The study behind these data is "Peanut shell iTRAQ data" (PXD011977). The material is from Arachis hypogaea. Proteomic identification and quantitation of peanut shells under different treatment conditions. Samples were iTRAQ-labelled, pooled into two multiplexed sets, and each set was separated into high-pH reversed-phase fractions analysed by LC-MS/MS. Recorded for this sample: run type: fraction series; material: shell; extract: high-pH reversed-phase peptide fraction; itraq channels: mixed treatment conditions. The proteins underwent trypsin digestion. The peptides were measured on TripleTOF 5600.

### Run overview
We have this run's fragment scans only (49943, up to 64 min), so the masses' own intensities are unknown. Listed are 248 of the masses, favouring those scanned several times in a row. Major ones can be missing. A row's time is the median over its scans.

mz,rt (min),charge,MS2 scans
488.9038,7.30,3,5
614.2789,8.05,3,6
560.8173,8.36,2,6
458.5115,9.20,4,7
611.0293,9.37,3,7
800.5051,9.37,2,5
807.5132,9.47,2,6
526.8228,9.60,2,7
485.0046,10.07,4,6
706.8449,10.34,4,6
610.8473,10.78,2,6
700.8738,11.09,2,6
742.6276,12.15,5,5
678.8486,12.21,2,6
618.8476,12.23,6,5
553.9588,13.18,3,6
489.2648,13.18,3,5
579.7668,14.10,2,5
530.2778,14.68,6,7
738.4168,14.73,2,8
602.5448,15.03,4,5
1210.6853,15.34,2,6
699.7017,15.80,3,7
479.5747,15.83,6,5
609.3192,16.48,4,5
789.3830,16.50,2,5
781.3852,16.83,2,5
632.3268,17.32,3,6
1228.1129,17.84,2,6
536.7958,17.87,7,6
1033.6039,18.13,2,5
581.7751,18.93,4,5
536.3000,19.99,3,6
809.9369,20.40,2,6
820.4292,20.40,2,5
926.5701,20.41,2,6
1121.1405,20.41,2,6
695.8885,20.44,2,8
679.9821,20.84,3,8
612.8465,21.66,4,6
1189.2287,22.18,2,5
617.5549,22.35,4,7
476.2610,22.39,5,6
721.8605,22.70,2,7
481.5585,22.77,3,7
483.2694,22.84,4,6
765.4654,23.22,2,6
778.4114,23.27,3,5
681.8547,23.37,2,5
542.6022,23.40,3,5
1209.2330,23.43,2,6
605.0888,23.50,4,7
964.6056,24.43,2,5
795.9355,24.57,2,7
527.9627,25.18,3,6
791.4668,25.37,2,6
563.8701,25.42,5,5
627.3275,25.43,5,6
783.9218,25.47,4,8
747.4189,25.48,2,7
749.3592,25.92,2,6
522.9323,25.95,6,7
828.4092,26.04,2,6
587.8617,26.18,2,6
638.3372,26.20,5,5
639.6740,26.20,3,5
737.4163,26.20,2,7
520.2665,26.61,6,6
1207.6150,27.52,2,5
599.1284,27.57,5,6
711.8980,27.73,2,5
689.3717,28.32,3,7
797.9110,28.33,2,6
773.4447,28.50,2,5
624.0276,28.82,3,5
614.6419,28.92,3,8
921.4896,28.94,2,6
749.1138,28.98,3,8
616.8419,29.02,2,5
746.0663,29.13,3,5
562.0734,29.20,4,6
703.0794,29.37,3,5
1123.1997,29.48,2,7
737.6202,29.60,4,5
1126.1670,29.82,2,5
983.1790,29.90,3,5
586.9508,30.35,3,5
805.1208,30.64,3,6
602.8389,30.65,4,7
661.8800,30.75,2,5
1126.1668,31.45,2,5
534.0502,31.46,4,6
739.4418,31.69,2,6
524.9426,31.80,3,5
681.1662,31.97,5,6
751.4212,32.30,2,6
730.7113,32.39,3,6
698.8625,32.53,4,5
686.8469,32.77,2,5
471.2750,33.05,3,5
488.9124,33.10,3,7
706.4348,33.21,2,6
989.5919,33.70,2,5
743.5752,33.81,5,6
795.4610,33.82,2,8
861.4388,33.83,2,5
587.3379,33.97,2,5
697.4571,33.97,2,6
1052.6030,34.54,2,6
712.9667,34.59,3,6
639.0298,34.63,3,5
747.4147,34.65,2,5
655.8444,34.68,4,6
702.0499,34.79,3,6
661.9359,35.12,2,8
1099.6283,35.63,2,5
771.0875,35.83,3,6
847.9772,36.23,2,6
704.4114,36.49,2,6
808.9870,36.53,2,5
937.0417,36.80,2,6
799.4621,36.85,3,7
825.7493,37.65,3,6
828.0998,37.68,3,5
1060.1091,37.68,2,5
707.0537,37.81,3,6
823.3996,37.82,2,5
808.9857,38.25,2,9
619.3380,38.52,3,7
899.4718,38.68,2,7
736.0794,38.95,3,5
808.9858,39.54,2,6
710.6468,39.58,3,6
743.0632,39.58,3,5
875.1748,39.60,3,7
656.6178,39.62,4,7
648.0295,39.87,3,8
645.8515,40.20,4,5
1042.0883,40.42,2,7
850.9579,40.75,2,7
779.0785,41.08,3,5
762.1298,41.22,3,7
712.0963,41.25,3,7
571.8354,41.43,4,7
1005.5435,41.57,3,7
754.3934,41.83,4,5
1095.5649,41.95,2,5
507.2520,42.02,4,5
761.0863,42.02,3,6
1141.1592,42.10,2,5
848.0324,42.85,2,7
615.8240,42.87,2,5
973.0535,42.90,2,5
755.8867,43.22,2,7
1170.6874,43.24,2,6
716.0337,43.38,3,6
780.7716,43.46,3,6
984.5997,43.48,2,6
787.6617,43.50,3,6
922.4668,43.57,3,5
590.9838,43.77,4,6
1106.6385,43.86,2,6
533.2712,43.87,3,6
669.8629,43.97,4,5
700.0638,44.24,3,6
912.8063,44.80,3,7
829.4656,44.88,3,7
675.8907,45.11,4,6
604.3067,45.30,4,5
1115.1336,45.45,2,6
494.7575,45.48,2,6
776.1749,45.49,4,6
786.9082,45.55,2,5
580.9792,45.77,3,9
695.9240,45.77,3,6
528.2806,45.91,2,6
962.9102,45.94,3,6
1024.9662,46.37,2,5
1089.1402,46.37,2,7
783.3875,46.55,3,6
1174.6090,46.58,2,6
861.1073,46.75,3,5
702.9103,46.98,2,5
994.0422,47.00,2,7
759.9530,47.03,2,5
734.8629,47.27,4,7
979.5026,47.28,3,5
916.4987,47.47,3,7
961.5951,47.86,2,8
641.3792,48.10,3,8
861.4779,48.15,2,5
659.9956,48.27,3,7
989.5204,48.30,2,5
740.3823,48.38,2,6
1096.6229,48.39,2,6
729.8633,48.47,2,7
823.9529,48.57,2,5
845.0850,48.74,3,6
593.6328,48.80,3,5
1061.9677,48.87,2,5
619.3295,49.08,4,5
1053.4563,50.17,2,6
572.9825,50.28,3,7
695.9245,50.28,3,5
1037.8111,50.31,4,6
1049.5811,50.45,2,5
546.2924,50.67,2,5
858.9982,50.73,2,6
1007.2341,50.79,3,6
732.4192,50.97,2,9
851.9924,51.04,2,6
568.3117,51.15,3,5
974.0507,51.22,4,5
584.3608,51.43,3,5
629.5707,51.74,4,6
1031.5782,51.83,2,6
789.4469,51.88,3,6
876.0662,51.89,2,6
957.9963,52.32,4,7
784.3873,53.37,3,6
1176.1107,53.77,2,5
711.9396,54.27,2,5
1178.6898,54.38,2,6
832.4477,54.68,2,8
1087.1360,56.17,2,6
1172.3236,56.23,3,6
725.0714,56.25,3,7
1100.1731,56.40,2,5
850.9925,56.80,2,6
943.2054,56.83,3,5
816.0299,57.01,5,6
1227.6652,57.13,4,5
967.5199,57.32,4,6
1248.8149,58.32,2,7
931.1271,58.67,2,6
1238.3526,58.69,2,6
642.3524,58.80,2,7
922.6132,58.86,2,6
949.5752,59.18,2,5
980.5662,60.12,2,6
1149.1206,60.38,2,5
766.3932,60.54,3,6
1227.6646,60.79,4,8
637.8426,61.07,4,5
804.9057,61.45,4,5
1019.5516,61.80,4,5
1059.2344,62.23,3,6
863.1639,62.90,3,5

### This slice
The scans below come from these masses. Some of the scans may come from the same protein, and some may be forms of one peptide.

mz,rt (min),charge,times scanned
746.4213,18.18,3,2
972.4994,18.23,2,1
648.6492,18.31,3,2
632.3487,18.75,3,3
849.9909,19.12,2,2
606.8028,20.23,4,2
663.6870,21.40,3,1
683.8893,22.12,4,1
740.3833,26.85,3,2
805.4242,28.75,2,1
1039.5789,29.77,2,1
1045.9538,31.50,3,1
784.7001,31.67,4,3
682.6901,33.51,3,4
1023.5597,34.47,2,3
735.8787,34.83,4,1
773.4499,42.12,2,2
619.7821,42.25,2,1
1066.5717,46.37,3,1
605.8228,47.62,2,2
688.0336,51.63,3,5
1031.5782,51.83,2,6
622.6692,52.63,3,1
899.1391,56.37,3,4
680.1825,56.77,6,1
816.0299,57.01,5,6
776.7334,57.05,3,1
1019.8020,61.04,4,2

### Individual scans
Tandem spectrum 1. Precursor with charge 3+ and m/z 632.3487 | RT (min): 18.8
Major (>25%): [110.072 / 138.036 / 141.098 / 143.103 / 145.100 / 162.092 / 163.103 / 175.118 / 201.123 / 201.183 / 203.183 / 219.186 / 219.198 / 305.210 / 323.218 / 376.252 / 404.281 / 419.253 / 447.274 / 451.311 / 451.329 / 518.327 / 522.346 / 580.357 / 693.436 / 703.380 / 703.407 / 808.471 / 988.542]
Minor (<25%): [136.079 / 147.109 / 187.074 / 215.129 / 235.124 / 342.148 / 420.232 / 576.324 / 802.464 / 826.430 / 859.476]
Suggested sequence: (+304.21)-AAANAVGEVDLEK(+304.21) (confidence 99%)
Assigned peaks: 451.311 -> y1 | 580.357 -> y2 | 693.436 -> y3 | 808.471 -> y4 | 376.252 -> b1 | 518.327 -> b3 | 703.407 -> b5 | 802.464 -> b6 | 988.542 -> b8 | 305.210 -> whole tag

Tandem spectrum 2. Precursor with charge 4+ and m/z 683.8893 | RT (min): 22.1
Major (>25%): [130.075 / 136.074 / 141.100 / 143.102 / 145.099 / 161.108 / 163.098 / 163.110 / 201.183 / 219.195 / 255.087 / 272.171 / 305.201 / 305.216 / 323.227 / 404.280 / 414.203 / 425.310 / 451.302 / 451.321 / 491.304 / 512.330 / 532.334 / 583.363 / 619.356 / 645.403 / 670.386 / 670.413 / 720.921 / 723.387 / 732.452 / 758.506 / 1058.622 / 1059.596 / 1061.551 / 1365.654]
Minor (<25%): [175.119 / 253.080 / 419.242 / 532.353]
Suggested sequence: (+304.21)-VSQLTGTSLTSQLNDK(+304.21)K(+304.21) (confidence 90%)
Assigned peaks: 451.321 -> y1 | 404.280 -> b1 | 491.304 -> b2 | 732.452 -> b4

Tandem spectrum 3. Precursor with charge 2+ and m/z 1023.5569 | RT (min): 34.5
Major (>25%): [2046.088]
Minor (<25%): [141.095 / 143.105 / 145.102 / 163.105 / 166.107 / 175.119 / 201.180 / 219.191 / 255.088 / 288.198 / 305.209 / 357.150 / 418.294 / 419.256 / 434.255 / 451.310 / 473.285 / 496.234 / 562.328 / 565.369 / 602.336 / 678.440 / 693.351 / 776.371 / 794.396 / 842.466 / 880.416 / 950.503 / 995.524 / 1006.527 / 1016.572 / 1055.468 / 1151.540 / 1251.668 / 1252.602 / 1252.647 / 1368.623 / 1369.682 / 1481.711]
Suggested sequence: (+304.21)-LFIGGVSYSTDEQGLR (confidence 90%)
Assigned peaks: 175.119 -> y1 | 288.198 -> y2 | 473.285 -> y4 | 602.336 -> y5 | 1368.623 -> y13 | 1481.711 -> y14 | 418.294 -> b1 | 565.369 -> b2 | 678.440 -> b3 | 305.209 -> whole tag

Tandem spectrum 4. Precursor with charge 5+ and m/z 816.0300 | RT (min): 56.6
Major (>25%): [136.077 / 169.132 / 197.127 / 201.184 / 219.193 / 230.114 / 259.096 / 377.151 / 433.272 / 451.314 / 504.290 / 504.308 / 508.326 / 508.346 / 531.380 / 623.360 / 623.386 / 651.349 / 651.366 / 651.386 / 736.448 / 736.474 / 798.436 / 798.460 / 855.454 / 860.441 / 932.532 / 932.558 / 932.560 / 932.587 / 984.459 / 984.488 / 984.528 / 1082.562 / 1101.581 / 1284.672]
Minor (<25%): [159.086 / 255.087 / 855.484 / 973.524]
Suggested sequence: (+304.21)-QAFFGETQAEGGFDANVVATANILESATPVIDGK(+304.21) (confidence 90%)
Assigned peaks: 451.314 -> y1 | 508.346 -> y2 | 623.360 -> y3 | 736.448 -> y4 | 932.560 -> y6 | 433.272 -> b1 | 504.308 -> b2 | 651.386 -> b3 | 798.436 -> b4 | 855.454 -> b5 | 984.528 -> b6 | 1284.672 -> b9 | 623.386 -> a3

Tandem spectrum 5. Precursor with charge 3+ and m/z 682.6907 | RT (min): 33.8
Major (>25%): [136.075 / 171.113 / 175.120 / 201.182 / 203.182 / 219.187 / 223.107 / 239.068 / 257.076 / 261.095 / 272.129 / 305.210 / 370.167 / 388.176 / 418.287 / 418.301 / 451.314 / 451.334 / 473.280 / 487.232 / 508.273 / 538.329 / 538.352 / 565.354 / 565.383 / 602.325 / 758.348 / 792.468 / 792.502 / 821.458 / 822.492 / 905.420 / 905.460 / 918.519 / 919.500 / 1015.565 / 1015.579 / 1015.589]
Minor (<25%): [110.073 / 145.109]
The same neutral mass as scan 3, in a different charge state. Recurring here: that scan's b1, y1, y4 and y5.
Suggested sequence: (+304.21)-LFIGGVSYSTDEQGLR (confidence 90%)
Assigned peaks: 175.120 -> y1 | 473.280 -> y4 | 602.325 -> y5 | 905.420 -> y8 | 418.301 -> b1 | 792.502 -> b5 | 136.075 -> imm. Y

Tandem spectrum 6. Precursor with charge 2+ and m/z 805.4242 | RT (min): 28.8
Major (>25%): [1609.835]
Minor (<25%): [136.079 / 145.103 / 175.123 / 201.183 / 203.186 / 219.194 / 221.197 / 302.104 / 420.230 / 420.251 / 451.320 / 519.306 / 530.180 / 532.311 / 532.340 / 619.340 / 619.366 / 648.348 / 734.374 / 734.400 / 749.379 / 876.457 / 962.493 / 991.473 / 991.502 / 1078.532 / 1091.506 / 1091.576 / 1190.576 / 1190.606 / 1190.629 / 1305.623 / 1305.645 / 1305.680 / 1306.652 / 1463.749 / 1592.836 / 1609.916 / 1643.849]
Suggested sequence: (+304.21)-DVELDDSPIFR (confidence 99%)
Assigned peaks: 619.366 -> y5 | 734.374 -> y6 | 962.493 -> y8 | 1190.606 -> y10 | 519.306 -> b2 | 648.348 -> b3 | 876.457 -> b5 | 991.502 -> b6 | 1078.532 -> b7 | 1609.835 -> prec

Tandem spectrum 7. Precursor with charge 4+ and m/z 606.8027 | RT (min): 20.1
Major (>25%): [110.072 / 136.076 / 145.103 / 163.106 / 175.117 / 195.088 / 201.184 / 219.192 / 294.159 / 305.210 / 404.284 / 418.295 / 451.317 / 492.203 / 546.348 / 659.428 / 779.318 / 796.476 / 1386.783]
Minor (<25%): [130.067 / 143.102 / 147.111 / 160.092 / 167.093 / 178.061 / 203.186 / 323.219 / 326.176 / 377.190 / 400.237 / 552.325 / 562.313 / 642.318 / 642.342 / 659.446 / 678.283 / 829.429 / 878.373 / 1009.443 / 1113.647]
Suggested sequence: no reliable match

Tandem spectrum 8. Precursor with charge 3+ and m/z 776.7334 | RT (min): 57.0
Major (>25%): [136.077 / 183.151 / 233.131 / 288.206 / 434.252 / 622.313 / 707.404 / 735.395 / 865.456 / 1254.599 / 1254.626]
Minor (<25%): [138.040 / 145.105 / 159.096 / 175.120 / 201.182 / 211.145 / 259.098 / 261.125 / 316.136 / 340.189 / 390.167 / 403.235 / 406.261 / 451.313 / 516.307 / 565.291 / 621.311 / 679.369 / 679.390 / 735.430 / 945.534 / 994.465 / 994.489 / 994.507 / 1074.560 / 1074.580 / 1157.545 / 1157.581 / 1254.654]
Suggested sequence: (+304.21)-EMGLPLEPYEWYLDLR (confidence 99%)
Assigned peaks: 175.120 -> y1 | 288.206 -> y2 | 403.235 -> y3 | 516.307 -> y4 | 679.369 -> y5 | 340.189 -> y5^2 | 865.456 -> y6 | 994.507 -> y7 | 1157.545 -> y8 | 1254.626 -> y9 | 434.252 -> b1 | 565.291 -> b2 | 622.313 -> b3 | 735.395 -> b4 | 945.534 -> b6 | 1074.580 -> b7 | 406.261 -> a1 | 707.404 -> a4 | 211.145 -> int LP | 390.167 -> int EPY | 136.077 -> imm. Y

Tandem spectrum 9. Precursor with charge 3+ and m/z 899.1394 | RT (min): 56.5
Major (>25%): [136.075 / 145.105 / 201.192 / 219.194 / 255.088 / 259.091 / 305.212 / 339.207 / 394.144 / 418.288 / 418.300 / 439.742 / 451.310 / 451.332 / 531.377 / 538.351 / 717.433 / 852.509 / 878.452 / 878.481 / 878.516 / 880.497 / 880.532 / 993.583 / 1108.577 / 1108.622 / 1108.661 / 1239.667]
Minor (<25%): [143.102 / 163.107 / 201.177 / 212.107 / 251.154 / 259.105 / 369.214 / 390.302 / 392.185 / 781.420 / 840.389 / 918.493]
Suggested sequence: (+304.21)-ILGEYLDMFDASSAPNESK(+304.21) (confidence 99%)
Assigned peaks: 451.310 -> y1 | 538.351 -> y2 | 781.420 -> y4 | 878.481 -> y5 | 439.742 -> y5^2 | 418.300 -> b1 | 531.377 -> b2 | 717.433 -> b4 | 880.497 -> b5 | 993.583 -> b6 | 1108.622 -> b7 | 1239.667 -> b8 | 390.302 -> a1 | 852.509 -> a5 | 136.075 -> imm. Y | 305.212 -> whole tag

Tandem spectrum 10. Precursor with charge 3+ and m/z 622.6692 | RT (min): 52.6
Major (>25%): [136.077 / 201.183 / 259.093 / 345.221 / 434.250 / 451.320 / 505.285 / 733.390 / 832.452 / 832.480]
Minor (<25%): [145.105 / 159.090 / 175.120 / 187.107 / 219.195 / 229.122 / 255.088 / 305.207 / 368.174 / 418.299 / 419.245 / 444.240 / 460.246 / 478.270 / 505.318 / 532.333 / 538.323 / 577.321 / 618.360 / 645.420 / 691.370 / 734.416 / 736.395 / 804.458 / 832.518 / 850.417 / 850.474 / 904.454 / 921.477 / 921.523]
Suggested sequence: (+304.21)-EAIDVLANIYDVAR (confidence 99%)
Assigned peaks: 175.120 -> y1 | 345.221 -> y3 | 460.246 -> y4 | 736.395 -> y6 | 850.417 -> y7 | 921.477 -> y8 | 434.250 -> b1 | 505.285 -> b2 | 618.360 -> b3 | 733.390 -> b4 | 832.480 -> b5 | 904.454 -> y8-NH3 | 136.077 -> imm. Y | 305.207 -> whole tag

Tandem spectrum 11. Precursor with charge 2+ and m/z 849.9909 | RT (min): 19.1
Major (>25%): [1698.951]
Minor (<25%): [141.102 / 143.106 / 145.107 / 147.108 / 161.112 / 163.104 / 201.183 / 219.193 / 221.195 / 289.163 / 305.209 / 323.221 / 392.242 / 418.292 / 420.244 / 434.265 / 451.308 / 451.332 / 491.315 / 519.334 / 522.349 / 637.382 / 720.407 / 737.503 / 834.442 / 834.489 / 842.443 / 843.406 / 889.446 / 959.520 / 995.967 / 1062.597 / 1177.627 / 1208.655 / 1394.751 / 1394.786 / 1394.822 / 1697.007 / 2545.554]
Suggested sequence: (+304.21)-SVTLELDDAK(+304.21) (confidence 99%)
Assigned peaks: 522.349 -> y2 | 637.382 -> y3 | 1208.655 -> y8 | 392.242 -> b1 | 491.315 -> b2 | 834.489 -> b5 | 1062.597 -> b7 | 1177.627 -> b8

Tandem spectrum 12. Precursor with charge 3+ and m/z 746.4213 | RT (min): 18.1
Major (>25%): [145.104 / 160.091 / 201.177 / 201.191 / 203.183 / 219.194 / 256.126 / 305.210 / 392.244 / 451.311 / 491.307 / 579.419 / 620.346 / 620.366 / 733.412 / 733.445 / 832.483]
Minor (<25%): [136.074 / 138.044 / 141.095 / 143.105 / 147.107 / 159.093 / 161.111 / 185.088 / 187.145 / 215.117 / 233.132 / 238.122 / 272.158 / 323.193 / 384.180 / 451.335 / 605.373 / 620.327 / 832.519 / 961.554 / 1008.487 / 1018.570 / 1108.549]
Suggested sequence: no peptide assigned

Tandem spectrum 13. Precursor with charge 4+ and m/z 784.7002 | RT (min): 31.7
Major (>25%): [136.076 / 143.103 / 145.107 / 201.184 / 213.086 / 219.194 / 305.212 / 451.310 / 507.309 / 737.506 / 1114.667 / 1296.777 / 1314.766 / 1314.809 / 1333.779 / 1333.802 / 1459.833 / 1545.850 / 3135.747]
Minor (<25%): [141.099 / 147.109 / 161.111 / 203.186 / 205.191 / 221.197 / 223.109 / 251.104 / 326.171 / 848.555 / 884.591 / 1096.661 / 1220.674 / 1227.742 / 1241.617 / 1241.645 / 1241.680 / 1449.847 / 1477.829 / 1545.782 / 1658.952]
Suggested sequence: (+304.21)-K(+304.21)FETLSYLPDLNEEQLRK(+304.21) (confidence 99%)
Assigned peaks: 451.310 -> y1 | 848.555 -> y4 | 1220.674 -> y7 | 1333.779 -> y8 | 1545.850 -> y10 | 1658.952 -> y11 | 737.506 -> b1 | 884.591 -> b2 | 507.309 -> b3^2 | 1114.667 -> b4 | 1227.742 -> b5 | 1314.809 -> b6 | 1477.829 -> b7 | 1096.661 -> b4-H2O | 1296.777 -> b6-H2O | 1459.833 -> b7-H2O | 1449.847 -> a7 | 3135.747 -> prec | 213.086 -> int PD | 326.171 -> int LPD | 136.076 -> imm. Y | 305.212 -> whole tag

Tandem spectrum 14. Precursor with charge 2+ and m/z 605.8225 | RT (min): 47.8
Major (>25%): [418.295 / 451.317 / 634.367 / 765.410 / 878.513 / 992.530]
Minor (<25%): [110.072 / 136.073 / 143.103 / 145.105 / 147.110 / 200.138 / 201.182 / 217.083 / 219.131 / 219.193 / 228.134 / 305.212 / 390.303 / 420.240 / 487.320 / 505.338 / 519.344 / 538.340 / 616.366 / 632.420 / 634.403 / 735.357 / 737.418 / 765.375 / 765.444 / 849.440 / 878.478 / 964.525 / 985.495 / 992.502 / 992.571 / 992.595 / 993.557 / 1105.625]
Suggested sequence: (+304.21)-LSEMLNLS (confidence 99%)
Assigned peaks: 219.131 -> y2 | 418.295 -> b1 | 505.338 -> b2 | 634.367 -> b3 | 765.410 -> b4 | 878.513 -> b5 | 992.530 -> b6 | 1105.625 -> b7 | 487.320 -> b2-H2O | 616.366 -> b3-H2O | 390.303 -> a1 | 737.418 -> a4 | 200.138 -> int LN-CO | 217.083 -> int SE | 228.134 -> int LN | 305.212 -> whole tag

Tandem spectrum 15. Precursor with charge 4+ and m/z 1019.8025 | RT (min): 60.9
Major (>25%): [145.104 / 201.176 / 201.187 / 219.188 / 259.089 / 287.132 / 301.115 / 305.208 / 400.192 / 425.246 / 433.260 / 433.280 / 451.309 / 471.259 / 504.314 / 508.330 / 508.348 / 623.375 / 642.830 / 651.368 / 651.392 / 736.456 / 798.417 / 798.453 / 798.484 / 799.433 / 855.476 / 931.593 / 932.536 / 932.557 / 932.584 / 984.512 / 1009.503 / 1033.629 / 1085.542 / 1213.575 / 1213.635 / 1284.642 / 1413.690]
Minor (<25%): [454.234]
Same neutral mass as scan 4, in a different charge state, but 4 min later. Recurring here: scan 4's b1, b2, b4, b6, y2, y3 and y4.
Suggested sequence: (+304.21)-QAFFGETQAEGGFDANVVATANILESATPVIDGK(+304.21) (confidence 90%)
Assigned peaks: 508.348 -> y2 | 623.375 -> y3 | 736.456 -> y4 | 932.584 -> y6 | 1033.629 -> y7 | 433.280 -> b1 | 504.314 -> b2 | 651.368 -> b3 | 798.453 -> b4 | 855.476 -> b5 | 984.512 -> b6 | 1085.542 -> b7 | 1213.635 -> b8 | 1284.642 -> b9 | 1413.690 -> b10 | 301.115 -> int DAN | 425.246 -> int PVID

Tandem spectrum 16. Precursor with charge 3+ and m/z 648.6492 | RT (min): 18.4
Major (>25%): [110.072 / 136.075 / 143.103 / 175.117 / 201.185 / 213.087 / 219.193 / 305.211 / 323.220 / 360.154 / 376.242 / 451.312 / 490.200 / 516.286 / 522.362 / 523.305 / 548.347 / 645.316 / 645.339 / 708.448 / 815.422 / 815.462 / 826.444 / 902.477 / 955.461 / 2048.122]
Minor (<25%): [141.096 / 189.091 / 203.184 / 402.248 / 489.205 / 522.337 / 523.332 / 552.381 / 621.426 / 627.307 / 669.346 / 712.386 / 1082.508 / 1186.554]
Suggested sequence: (+304.21)-AFTSDESSGLENNIR (confidence 99%)
Assigned peaks: 175.117 -> y1 | 402.248 -> y3 | 516.286 -> y4 | 645.339 -> y5 | 815.422 -> y7 | 902.477 -> y8 | 955.461 -> b6 | 1186.554 -> b9 | 305.211 -> whole tag

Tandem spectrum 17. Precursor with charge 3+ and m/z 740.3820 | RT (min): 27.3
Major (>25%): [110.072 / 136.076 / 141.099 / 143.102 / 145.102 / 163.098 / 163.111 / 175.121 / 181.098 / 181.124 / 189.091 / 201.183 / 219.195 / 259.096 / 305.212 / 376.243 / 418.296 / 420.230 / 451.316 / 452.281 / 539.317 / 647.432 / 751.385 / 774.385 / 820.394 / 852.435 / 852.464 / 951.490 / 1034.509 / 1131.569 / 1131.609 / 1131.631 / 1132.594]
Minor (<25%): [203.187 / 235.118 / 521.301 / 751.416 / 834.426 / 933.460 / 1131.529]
Suggested sequence: (+304.21)-FSPN(+0.98)TVHPTIVSASWDR (confidence 95%)
Assigned peaks: 175.121 -> y1 | 820.394 -> y7 | 933.460 -> y8 | 1034.509 -> y9 | 1131.569 -> y10 | 452.281 -> b1 | 539.317 -> b2 | 751.385 -> b4 | 852.435 -> b5 | 951.490 -> b6 | 521.301 -> b2-H2O | 834.426 -> b5-H2O | 110.072 -> imm. H | 305.212 -> whole tag

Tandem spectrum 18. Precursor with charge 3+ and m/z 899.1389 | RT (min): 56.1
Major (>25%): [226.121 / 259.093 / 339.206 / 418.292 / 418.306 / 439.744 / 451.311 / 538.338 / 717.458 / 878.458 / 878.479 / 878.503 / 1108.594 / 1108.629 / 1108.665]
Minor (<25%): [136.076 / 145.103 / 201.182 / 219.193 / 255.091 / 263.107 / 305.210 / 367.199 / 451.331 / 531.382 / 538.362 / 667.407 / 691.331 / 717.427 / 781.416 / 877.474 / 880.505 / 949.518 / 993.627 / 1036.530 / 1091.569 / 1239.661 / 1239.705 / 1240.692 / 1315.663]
The same precursor as scan 9 and at about the same time. The peaks in common include scan 9's b5, b7, b8, y1, y2, y4, y5 and y5^2.
Suggested sequence: (+304.21)-ILGEYLDMFDASSAPNESK(+304.21) (confidence 99%)
Assigned peaks: 451.311 -> y1 | 538.338 -> y2 | 781.416 -> y4 | 878.479 -> y5 | 439.744 -> y5^2 | 949.518 -> y6 | 418.292 -> b1 | 531.382 -> b2 | 717.458 -> b4 | 880.505 -> b5 | 1108.629 -> b7 | 1239.661 -> b8 | 136.076 -> imm. Y | 305.210 -> whole tag

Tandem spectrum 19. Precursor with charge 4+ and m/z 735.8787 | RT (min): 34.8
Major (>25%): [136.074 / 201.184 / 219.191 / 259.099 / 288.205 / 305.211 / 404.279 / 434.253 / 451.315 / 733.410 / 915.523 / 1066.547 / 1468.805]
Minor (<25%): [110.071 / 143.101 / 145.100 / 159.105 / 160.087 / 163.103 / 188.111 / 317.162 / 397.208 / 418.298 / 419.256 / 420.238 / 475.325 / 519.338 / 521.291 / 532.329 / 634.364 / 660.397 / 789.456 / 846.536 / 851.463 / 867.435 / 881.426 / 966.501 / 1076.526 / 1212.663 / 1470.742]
Suggested sequence: (+304.21)-DTIVLSTGENVEPGELEEAAMK(+304.21) (confidence 60%)
Assigned peaks: 451.315 -> y1 | 420.238 -> b1 | 521.291 -> b2 | 634.364 -> b3 | 846.536 -> b5 | 305.211 -> whole tag

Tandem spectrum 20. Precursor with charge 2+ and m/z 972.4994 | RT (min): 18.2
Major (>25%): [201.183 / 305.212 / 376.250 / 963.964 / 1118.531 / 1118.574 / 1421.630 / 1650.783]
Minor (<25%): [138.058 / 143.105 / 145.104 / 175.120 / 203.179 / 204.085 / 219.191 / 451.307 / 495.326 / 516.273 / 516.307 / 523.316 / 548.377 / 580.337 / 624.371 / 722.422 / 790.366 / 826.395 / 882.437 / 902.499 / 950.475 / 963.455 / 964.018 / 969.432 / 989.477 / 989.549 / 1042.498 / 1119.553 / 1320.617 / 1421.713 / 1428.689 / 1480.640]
Suggested sequence: (+304.21)-AFTSDESSGLENNIR (confidence 99%)
Assigned peaks: 175.120 -> y1 | 1118.531 -> y10 | 1320.617 -> y12 | 1421.630 -> y13 | 376.250 -> b1 | 523.316 -> b2 | 624.371 -> b3 | 1042.498 -> b7 | 1428.689 -> b11 | 495.326 -> a2 | 963.964 -> prec-NH3^2 | 305.212 -> whole tag

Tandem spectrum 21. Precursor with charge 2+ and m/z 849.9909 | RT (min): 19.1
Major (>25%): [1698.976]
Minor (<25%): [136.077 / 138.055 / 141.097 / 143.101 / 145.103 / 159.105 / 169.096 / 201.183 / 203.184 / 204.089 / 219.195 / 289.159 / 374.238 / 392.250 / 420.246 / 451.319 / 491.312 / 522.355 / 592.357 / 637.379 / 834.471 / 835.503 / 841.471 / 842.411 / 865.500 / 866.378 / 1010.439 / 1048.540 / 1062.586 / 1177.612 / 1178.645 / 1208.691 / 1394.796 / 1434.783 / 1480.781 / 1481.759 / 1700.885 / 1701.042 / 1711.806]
The same precursor as scan 11 and at about the same time. Recurring here: scan 11's b1, b2, b5, b7, b8, y2 and y3.
Suggested sequence: (+304.21)-SVTLELDDAK(+304.21) (confidence 99%)
Assigned peaks: 451.319 -> y1 | 522.355 -> y2 | 637.379 -> y3 | 865.500 -> y5 | 1208.691 -> y8 | 392.250 -> b1 | 491.312 -> b2 | 592.357 -> b3 | 834.471 -> b5 | 1062.586 -> b7 | 1177.612 -> b8 | 841.471 -> prec-NH3^2 | 1698.976 -> prec

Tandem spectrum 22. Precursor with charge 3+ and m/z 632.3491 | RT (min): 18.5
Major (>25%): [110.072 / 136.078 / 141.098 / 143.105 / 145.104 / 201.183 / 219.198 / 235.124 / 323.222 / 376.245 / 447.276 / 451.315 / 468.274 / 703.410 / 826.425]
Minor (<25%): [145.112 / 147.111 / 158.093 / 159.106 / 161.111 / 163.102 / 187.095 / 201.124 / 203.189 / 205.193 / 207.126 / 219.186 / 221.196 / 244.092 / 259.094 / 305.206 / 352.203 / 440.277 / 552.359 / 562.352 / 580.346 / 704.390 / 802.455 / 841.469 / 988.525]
Same precursor as scan 1 and at about the same time. Shared peaks include scan 1's b1, b5, b8 and y1.
Suggested sequence: (+304.21)-AAANAVGEVDLEK(+304.21) (confidence 90%)
Assigned peaks: 451.315 -> y1 | 376.245 -> b1 | 703.410 -> b5 | 988.525 -> b8 | 562.352 -> y2-H2O | 841.469 -> b7-H2O

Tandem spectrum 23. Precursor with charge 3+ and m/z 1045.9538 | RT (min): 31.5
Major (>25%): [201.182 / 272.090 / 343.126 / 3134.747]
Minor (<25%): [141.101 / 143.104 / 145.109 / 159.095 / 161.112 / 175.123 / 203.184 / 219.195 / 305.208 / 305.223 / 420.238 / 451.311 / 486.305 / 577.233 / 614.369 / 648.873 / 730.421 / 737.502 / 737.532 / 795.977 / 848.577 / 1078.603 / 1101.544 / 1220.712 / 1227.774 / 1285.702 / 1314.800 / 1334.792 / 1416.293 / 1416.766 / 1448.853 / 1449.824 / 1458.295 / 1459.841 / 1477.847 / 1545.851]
Same neutral mass as scan 13, at another charge and at about the same time. Shared peaks include scan 13's b1, b6, b7, y1 and y10.
Suggested sequence: (+304.21)-K(+304.21)FETLSYLPDLNEEQLRK(+304.21) (confidence 90%)
Assigned peaks: 451.311 -> y1 | 848.577 -> y4 | 1220.712 -> y7 | 1545.851 -> y10 | 737.502 -> b1 | 1227.774 -> b5 | 1314.800 -> b6 | 1477.847 -> b7 | 795.977 -> b8^2 | 1459.841 -> b7-H2O | 730.421 -> b7-H2O^2

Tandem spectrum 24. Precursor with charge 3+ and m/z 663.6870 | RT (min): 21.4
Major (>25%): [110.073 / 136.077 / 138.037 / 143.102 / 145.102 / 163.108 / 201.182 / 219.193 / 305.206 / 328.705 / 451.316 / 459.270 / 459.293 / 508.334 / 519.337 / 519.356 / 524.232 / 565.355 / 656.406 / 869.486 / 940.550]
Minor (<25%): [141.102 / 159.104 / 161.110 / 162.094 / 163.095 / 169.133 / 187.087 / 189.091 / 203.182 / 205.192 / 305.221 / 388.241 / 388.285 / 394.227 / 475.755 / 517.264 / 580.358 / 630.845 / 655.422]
Suggested sequence: (+304.21)-TLHMYTLNMEK(+304.21) (confidence 99%)
Assigned peaks: 451.316 -> y1 | 580.358 -> y2 | 519.337 -> b2 | 656.406 -> b3 | 328.705 -> b3^2 | 394.227 -> b4^2 | 475.755 -> b5^2 | 517.264 -> b6-H2O^2 | 630.845 -> b8-H2O^2 | 110.073 -> imm. H | 136.077 -> imm. Y

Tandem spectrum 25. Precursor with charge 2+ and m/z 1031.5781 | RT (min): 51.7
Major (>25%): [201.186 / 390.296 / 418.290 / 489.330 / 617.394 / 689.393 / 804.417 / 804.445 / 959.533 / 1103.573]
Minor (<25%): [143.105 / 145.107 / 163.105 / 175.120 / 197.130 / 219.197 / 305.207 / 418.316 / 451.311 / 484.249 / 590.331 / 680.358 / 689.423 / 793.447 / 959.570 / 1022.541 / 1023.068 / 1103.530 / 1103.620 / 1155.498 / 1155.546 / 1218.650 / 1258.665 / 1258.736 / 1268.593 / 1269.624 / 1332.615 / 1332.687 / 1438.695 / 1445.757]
Suggested sequence: (+304.21)-IAQLNDAIDDVSSQLR (confidence 99%)
Assigned peaks: 175.120 -> y1 | 590.331 -> y5 | 689.393 -> y6 | 804.417 -> y7 | 1103.573 -> y10 | 1332.615 -> y12 | 418.290 -> b1 | 489.330 -> b2 | 617.394 -> b3 | 959.533 -> b6 | 390.296 -> a1 | 1022.541 -> prec-H2O^2

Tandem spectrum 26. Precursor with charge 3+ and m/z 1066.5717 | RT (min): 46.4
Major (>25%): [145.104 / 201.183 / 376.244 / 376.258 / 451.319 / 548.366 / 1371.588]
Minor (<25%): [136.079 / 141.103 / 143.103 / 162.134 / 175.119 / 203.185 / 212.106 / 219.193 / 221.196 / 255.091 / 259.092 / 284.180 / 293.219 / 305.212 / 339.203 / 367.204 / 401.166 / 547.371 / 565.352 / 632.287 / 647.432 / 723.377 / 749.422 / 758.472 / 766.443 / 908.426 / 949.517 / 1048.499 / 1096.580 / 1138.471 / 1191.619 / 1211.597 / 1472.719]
Suggested sequence: (+304.21)-APEFSLFDTC(+57.02)YDLSGQTSVQVPK(+304.21) (confidence 90%)
Assigned peaks: 451.319 -> y1 | 548.366 -> y2 | 647.432 -> y3 | 376.244 -> b1 | 749.422 -> b4 | 949.517 -> b6 | 1096.580 -> b7 | 1211.597 -> b8 | 1472.719 -> b10 | 758.472 -> y4-NH3

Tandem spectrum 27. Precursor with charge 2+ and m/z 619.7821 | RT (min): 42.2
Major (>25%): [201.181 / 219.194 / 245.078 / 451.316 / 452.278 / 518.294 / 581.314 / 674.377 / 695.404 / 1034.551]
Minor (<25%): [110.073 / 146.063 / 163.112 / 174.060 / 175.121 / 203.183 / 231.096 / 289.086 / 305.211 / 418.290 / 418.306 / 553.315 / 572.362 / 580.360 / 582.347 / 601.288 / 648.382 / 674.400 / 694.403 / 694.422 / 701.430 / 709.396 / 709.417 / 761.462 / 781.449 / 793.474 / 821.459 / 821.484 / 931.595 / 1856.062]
Suggested sequence: (+42.01)-MDEFGVLTER (confidence 99%)
Assigned peaks: 175.121 -> y1 | 518.294 -> y4 | 674.377 -> y6 | 821.459 -> y7 | 174.060 -> b1 | 289.086 -> b2 | 146.063 -> a1

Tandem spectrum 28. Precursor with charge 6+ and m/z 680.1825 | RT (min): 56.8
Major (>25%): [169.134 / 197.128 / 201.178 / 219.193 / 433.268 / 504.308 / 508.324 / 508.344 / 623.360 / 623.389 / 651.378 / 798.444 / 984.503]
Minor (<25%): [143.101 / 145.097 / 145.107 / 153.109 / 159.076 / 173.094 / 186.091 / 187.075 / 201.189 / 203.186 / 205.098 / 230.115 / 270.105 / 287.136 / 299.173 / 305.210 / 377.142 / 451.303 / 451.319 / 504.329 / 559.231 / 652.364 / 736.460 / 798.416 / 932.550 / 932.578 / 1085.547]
The same neutral mass as scan 4, at another charge and at about the same time. The peaks in common include scan 4's b2, b3, b4, y1, y2, y3, y4 and y6.
Suggested sequence: (+304.21)-QAFFGETQAEGGFDANVVATANILESATPVIDGK(+304.21) (confidence 90%)
Assigned peaks: 451.319 -> y1 | 508.344 -> y2 | 623.360 -> y3 | 736.460 -> y4 | 932.578 -> y6 | 433.268 -> b1 | 504.308 -> b2 | 651.378 -> b3 | 798.444 -> b4 | 984.503 -> b6 | 1085.547 -> b7 | 652.364 -> y10-NH3^2 | 623.389 -> a3 | 145.097 -> int AT-CO | 159.076 -> int SA | 169.134 -> int PV-CO | 173.094 -> int AT | 197.128 -> int PV | 205.098 -> int FG | 230.115 -> int TQ | 287.136 -> int TAN | 299.173 -> int ANI | 377.142 -> int GGFD | 305.210 -> whole tag

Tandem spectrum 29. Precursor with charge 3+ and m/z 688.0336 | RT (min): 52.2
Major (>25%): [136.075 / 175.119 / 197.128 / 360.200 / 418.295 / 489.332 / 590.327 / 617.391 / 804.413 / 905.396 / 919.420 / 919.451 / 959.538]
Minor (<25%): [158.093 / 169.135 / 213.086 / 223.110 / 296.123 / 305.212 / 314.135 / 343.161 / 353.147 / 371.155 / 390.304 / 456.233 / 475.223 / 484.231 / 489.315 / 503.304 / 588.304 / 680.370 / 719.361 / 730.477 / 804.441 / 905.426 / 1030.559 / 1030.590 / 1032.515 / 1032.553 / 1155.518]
The same neutral mass as scan 25, at another charge. Shared peaks include scan 25's b1, b2, b3, b6, y1, y5 and y7.
Suggested sequence: (+304.21)-IAQLNDAIDDVSSQLR (confidence 99%)
Assigned peaks: 175.119 -> y1 | 590.327 -> y5 | 804.413 -> y7 | 919.451 -> y8 | 1032.515 -> y9 | 418.295 -> b1 | 489.332 -> b2 | 617.391 -> b3 | 730.477 -> b4 | 959.538 -> b6 | 1030.590 -> b7 | 158.093 -> y1-NH3 | 390.304 -> a1 | 343.161 -> int LND | 305.212 -> whole tag

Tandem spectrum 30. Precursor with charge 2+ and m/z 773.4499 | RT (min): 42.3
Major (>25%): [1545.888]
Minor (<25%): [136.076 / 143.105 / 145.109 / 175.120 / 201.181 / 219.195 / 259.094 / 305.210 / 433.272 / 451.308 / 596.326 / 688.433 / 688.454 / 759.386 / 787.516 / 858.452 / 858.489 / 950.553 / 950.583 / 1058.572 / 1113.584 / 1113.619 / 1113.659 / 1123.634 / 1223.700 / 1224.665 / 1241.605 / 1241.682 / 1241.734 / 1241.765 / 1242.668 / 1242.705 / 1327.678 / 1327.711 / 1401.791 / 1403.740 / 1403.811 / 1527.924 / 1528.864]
Suggested sequence: (+304.21)-QYYVLSVLTR (confidence 99%)
Assigned peaks: 175.120 -> y1 | 688.433 -> y6 | 787.516 -> y7 | 950.553 -> y8 | 1113.619 -> y9 | 433.272 -> b1 | 596.326 -> b2 | 759.386 -> b3 | 858.452 -> b4 | 1058.572 -> b6 | 1545.888 -> prec | 136.076 -> imm. Y | 305.210 -> whole tag

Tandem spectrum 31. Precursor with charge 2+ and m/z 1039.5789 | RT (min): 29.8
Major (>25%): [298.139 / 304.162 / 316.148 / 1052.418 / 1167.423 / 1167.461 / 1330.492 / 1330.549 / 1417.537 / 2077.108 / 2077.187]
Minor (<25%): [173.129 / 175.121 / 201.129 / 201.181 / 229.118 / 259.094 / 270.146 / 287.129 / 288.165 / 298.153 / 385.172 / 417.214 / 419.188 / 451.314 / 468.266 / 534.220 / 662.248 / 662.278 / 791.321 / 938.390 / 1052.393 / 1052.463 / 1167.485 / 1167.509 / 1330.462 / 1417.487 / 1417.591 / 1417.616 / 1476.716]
Suggested sequence: (+304.21)-YWLC(+57.02)AATEQSIK(+304.21) (confidence 60%) / (+304.21)-FSTGMVK(+304.21)MNIGER (confidence 10%)
Assigned peaks, assuming the first: 451.314 -> y1

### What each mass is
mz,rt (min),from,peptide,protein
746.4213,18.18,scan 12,unassigned,-
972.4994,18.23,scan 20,(+304.21)-AFTSDESSGLENNIR,isoamylase (A0A445C9C7)
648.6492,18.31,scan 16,(+304.21)-AFTSDESSGLENNIR,isoamylase (A0A445C9C7)
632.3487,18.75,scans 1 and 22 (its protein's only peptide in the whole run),(+304.21)-AAANAVGEVDLEK(+304.21),RNA helicase (A0A445DVI1) (rests on one peptide)
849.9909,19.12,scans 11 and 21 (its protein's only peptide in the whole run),(+304.21)-SVTLELDDAK(+304.21),WEB family protein (A0A445EWH1) (rests on one peptide)
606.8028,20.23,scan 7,unassigned,-
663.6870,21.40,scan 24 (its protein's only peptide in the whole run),(+304.21)-TLHMYTLNMEK(+304.21),Methylenetetrahydrofolate reductase (A0A445ETR1) (rests on one peptide)
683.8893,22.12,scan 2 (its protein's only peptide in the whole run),(+304.21)-VSQLTGTSLTSQLNDK(+304.21)K(+304.21),Mannosyl-oligosaccharide glucosidase (A0A444ZS71) (rests on one peptide)
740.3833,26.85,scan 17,(+304.21)-FSPN(+0.98)TVHPTIVSASWDR,Uncharacterized protein (A0A444Z0X7)
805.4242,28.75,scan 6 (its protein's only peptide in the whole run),(+304.21)-DVELDDSPIFR,Brix domain-containing protein (A0A445DAW5) (rests on one peptide)
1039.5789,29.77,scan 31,(+304.21)-YWLC(+57.02)AATEQSIK(+304.21) (uncertain),"Uncharacterized protein (A0A444Z0X7), if the peptide is right"
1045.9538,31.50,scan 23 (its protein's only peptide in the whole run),(+304.21)-K(+304.21)FETLSYLPDLNEEQLRK(+304.21),RBCS (rests on one peptide)
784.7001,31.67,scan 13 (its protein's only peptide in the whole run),(+304.21)-K(+304.21)FETLSYLPDLNEEQLRK(+304.21),RBCS (rests on one peptide)
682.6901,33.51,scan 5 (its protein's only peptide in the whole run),(+304.21)-LFIGGVSYSTDEQGLR,RRM domain-containing protein (A0A445EJK4) (rests on one peptide)
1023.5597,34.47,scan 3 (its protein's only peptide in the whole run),(+304.21)-LFIGGVSYSTDEQGLR,RRM domain-containing protein (A0A445EJK4) (rests on one peptide)
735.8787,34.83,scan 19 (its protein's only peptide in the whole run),(+304.21)-DTIVLSTGENVEPGELEEAAMK(+304.21) (uncertain),"AMP-dependent synthetase/ligase domain-containing protein (A0A445DKH9), if the peptide is right (rests on one peptide)"
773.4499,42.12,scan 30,(+304.21)-QYYVLSVLTR,23 kDa subunit of oxygen evolving system of photosystem II (A0A445C3W5)
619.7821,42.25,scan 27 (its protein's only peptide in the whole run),(+42.01)-MDEFGVLTER,J domain-containing protein (A0A445BT01) (rests on one peptide)
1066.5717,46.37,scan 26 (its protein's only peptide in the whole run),(+304.21)-APEFSLFDTC(+57.02)YDLSGQTSVQVPK(+304.21),Peptidase A1 domain-containing protein (A0A444YLF2) (rests on one peptide)
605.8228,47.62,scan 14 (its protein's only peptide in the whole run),(+304.21)-LSEMLNLS,Transmembrane protein (A0A444YCL1) (rests on one peptide)
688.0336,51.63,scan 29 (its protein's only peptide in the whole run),(+304.21)-IAQLNDAIDDVSSQLR,Localized to the inner membrane of the chloroplast (A0A445CD23) (rests on one peptide)
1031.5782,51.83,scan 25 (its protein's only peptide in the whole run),(+304.21)-IAQLNDAIDDVSSQLR,Localized to the inner membrane of the chloroplast (A0A445CD23) (rests on one peptide)
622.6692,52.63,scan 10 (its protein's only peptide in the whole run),(+304.21)-EAIDVLANIYDVAR,Inositol transporter (A0A444XUQ5) (rests on one peptide)
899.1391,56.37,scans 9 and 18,(+304.21)-ILGEYLDMFDASSAPNESK(+304.21),Peptidase M16C associated domain-containing protein (A0A445BKQ6)
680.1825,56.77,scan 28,(+304.21)-QAFFGETQAEGGFDANVVATANILESATPVIDGK(+304.21),23 kDa subunit of oxygen evolving system of photosystem II (A0A445C3W5)
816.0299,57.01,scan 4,(+304.21)-QAFFGETQAEGGFDANVVATANILESATPVIDGK(+304.21),23 kDa subunit of oxygen evolving system of photosystem II (A0A445C3W5)
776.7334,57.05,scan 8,(+304.21)-EMGLPLEPYEWYLDLR,asparagine--tRNA ligase (A0A444YZE4)
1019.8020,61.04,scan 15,(+304.21)-QAFFGETQAEGGFDANVVATANILESATPVIDGK(+304.21),23 kDa subunit of oxygen evolving system of photosystem II (A0A445C3W5)

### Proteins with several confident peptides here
- Scans 4, 15, 28 and 30: 2 peptides of 23 kDa subunit of oxygen evolving system of photosystem II (Ahy_A07g031437, A0A445C3W5). These scans cover residues 164-207 of its 259 residues.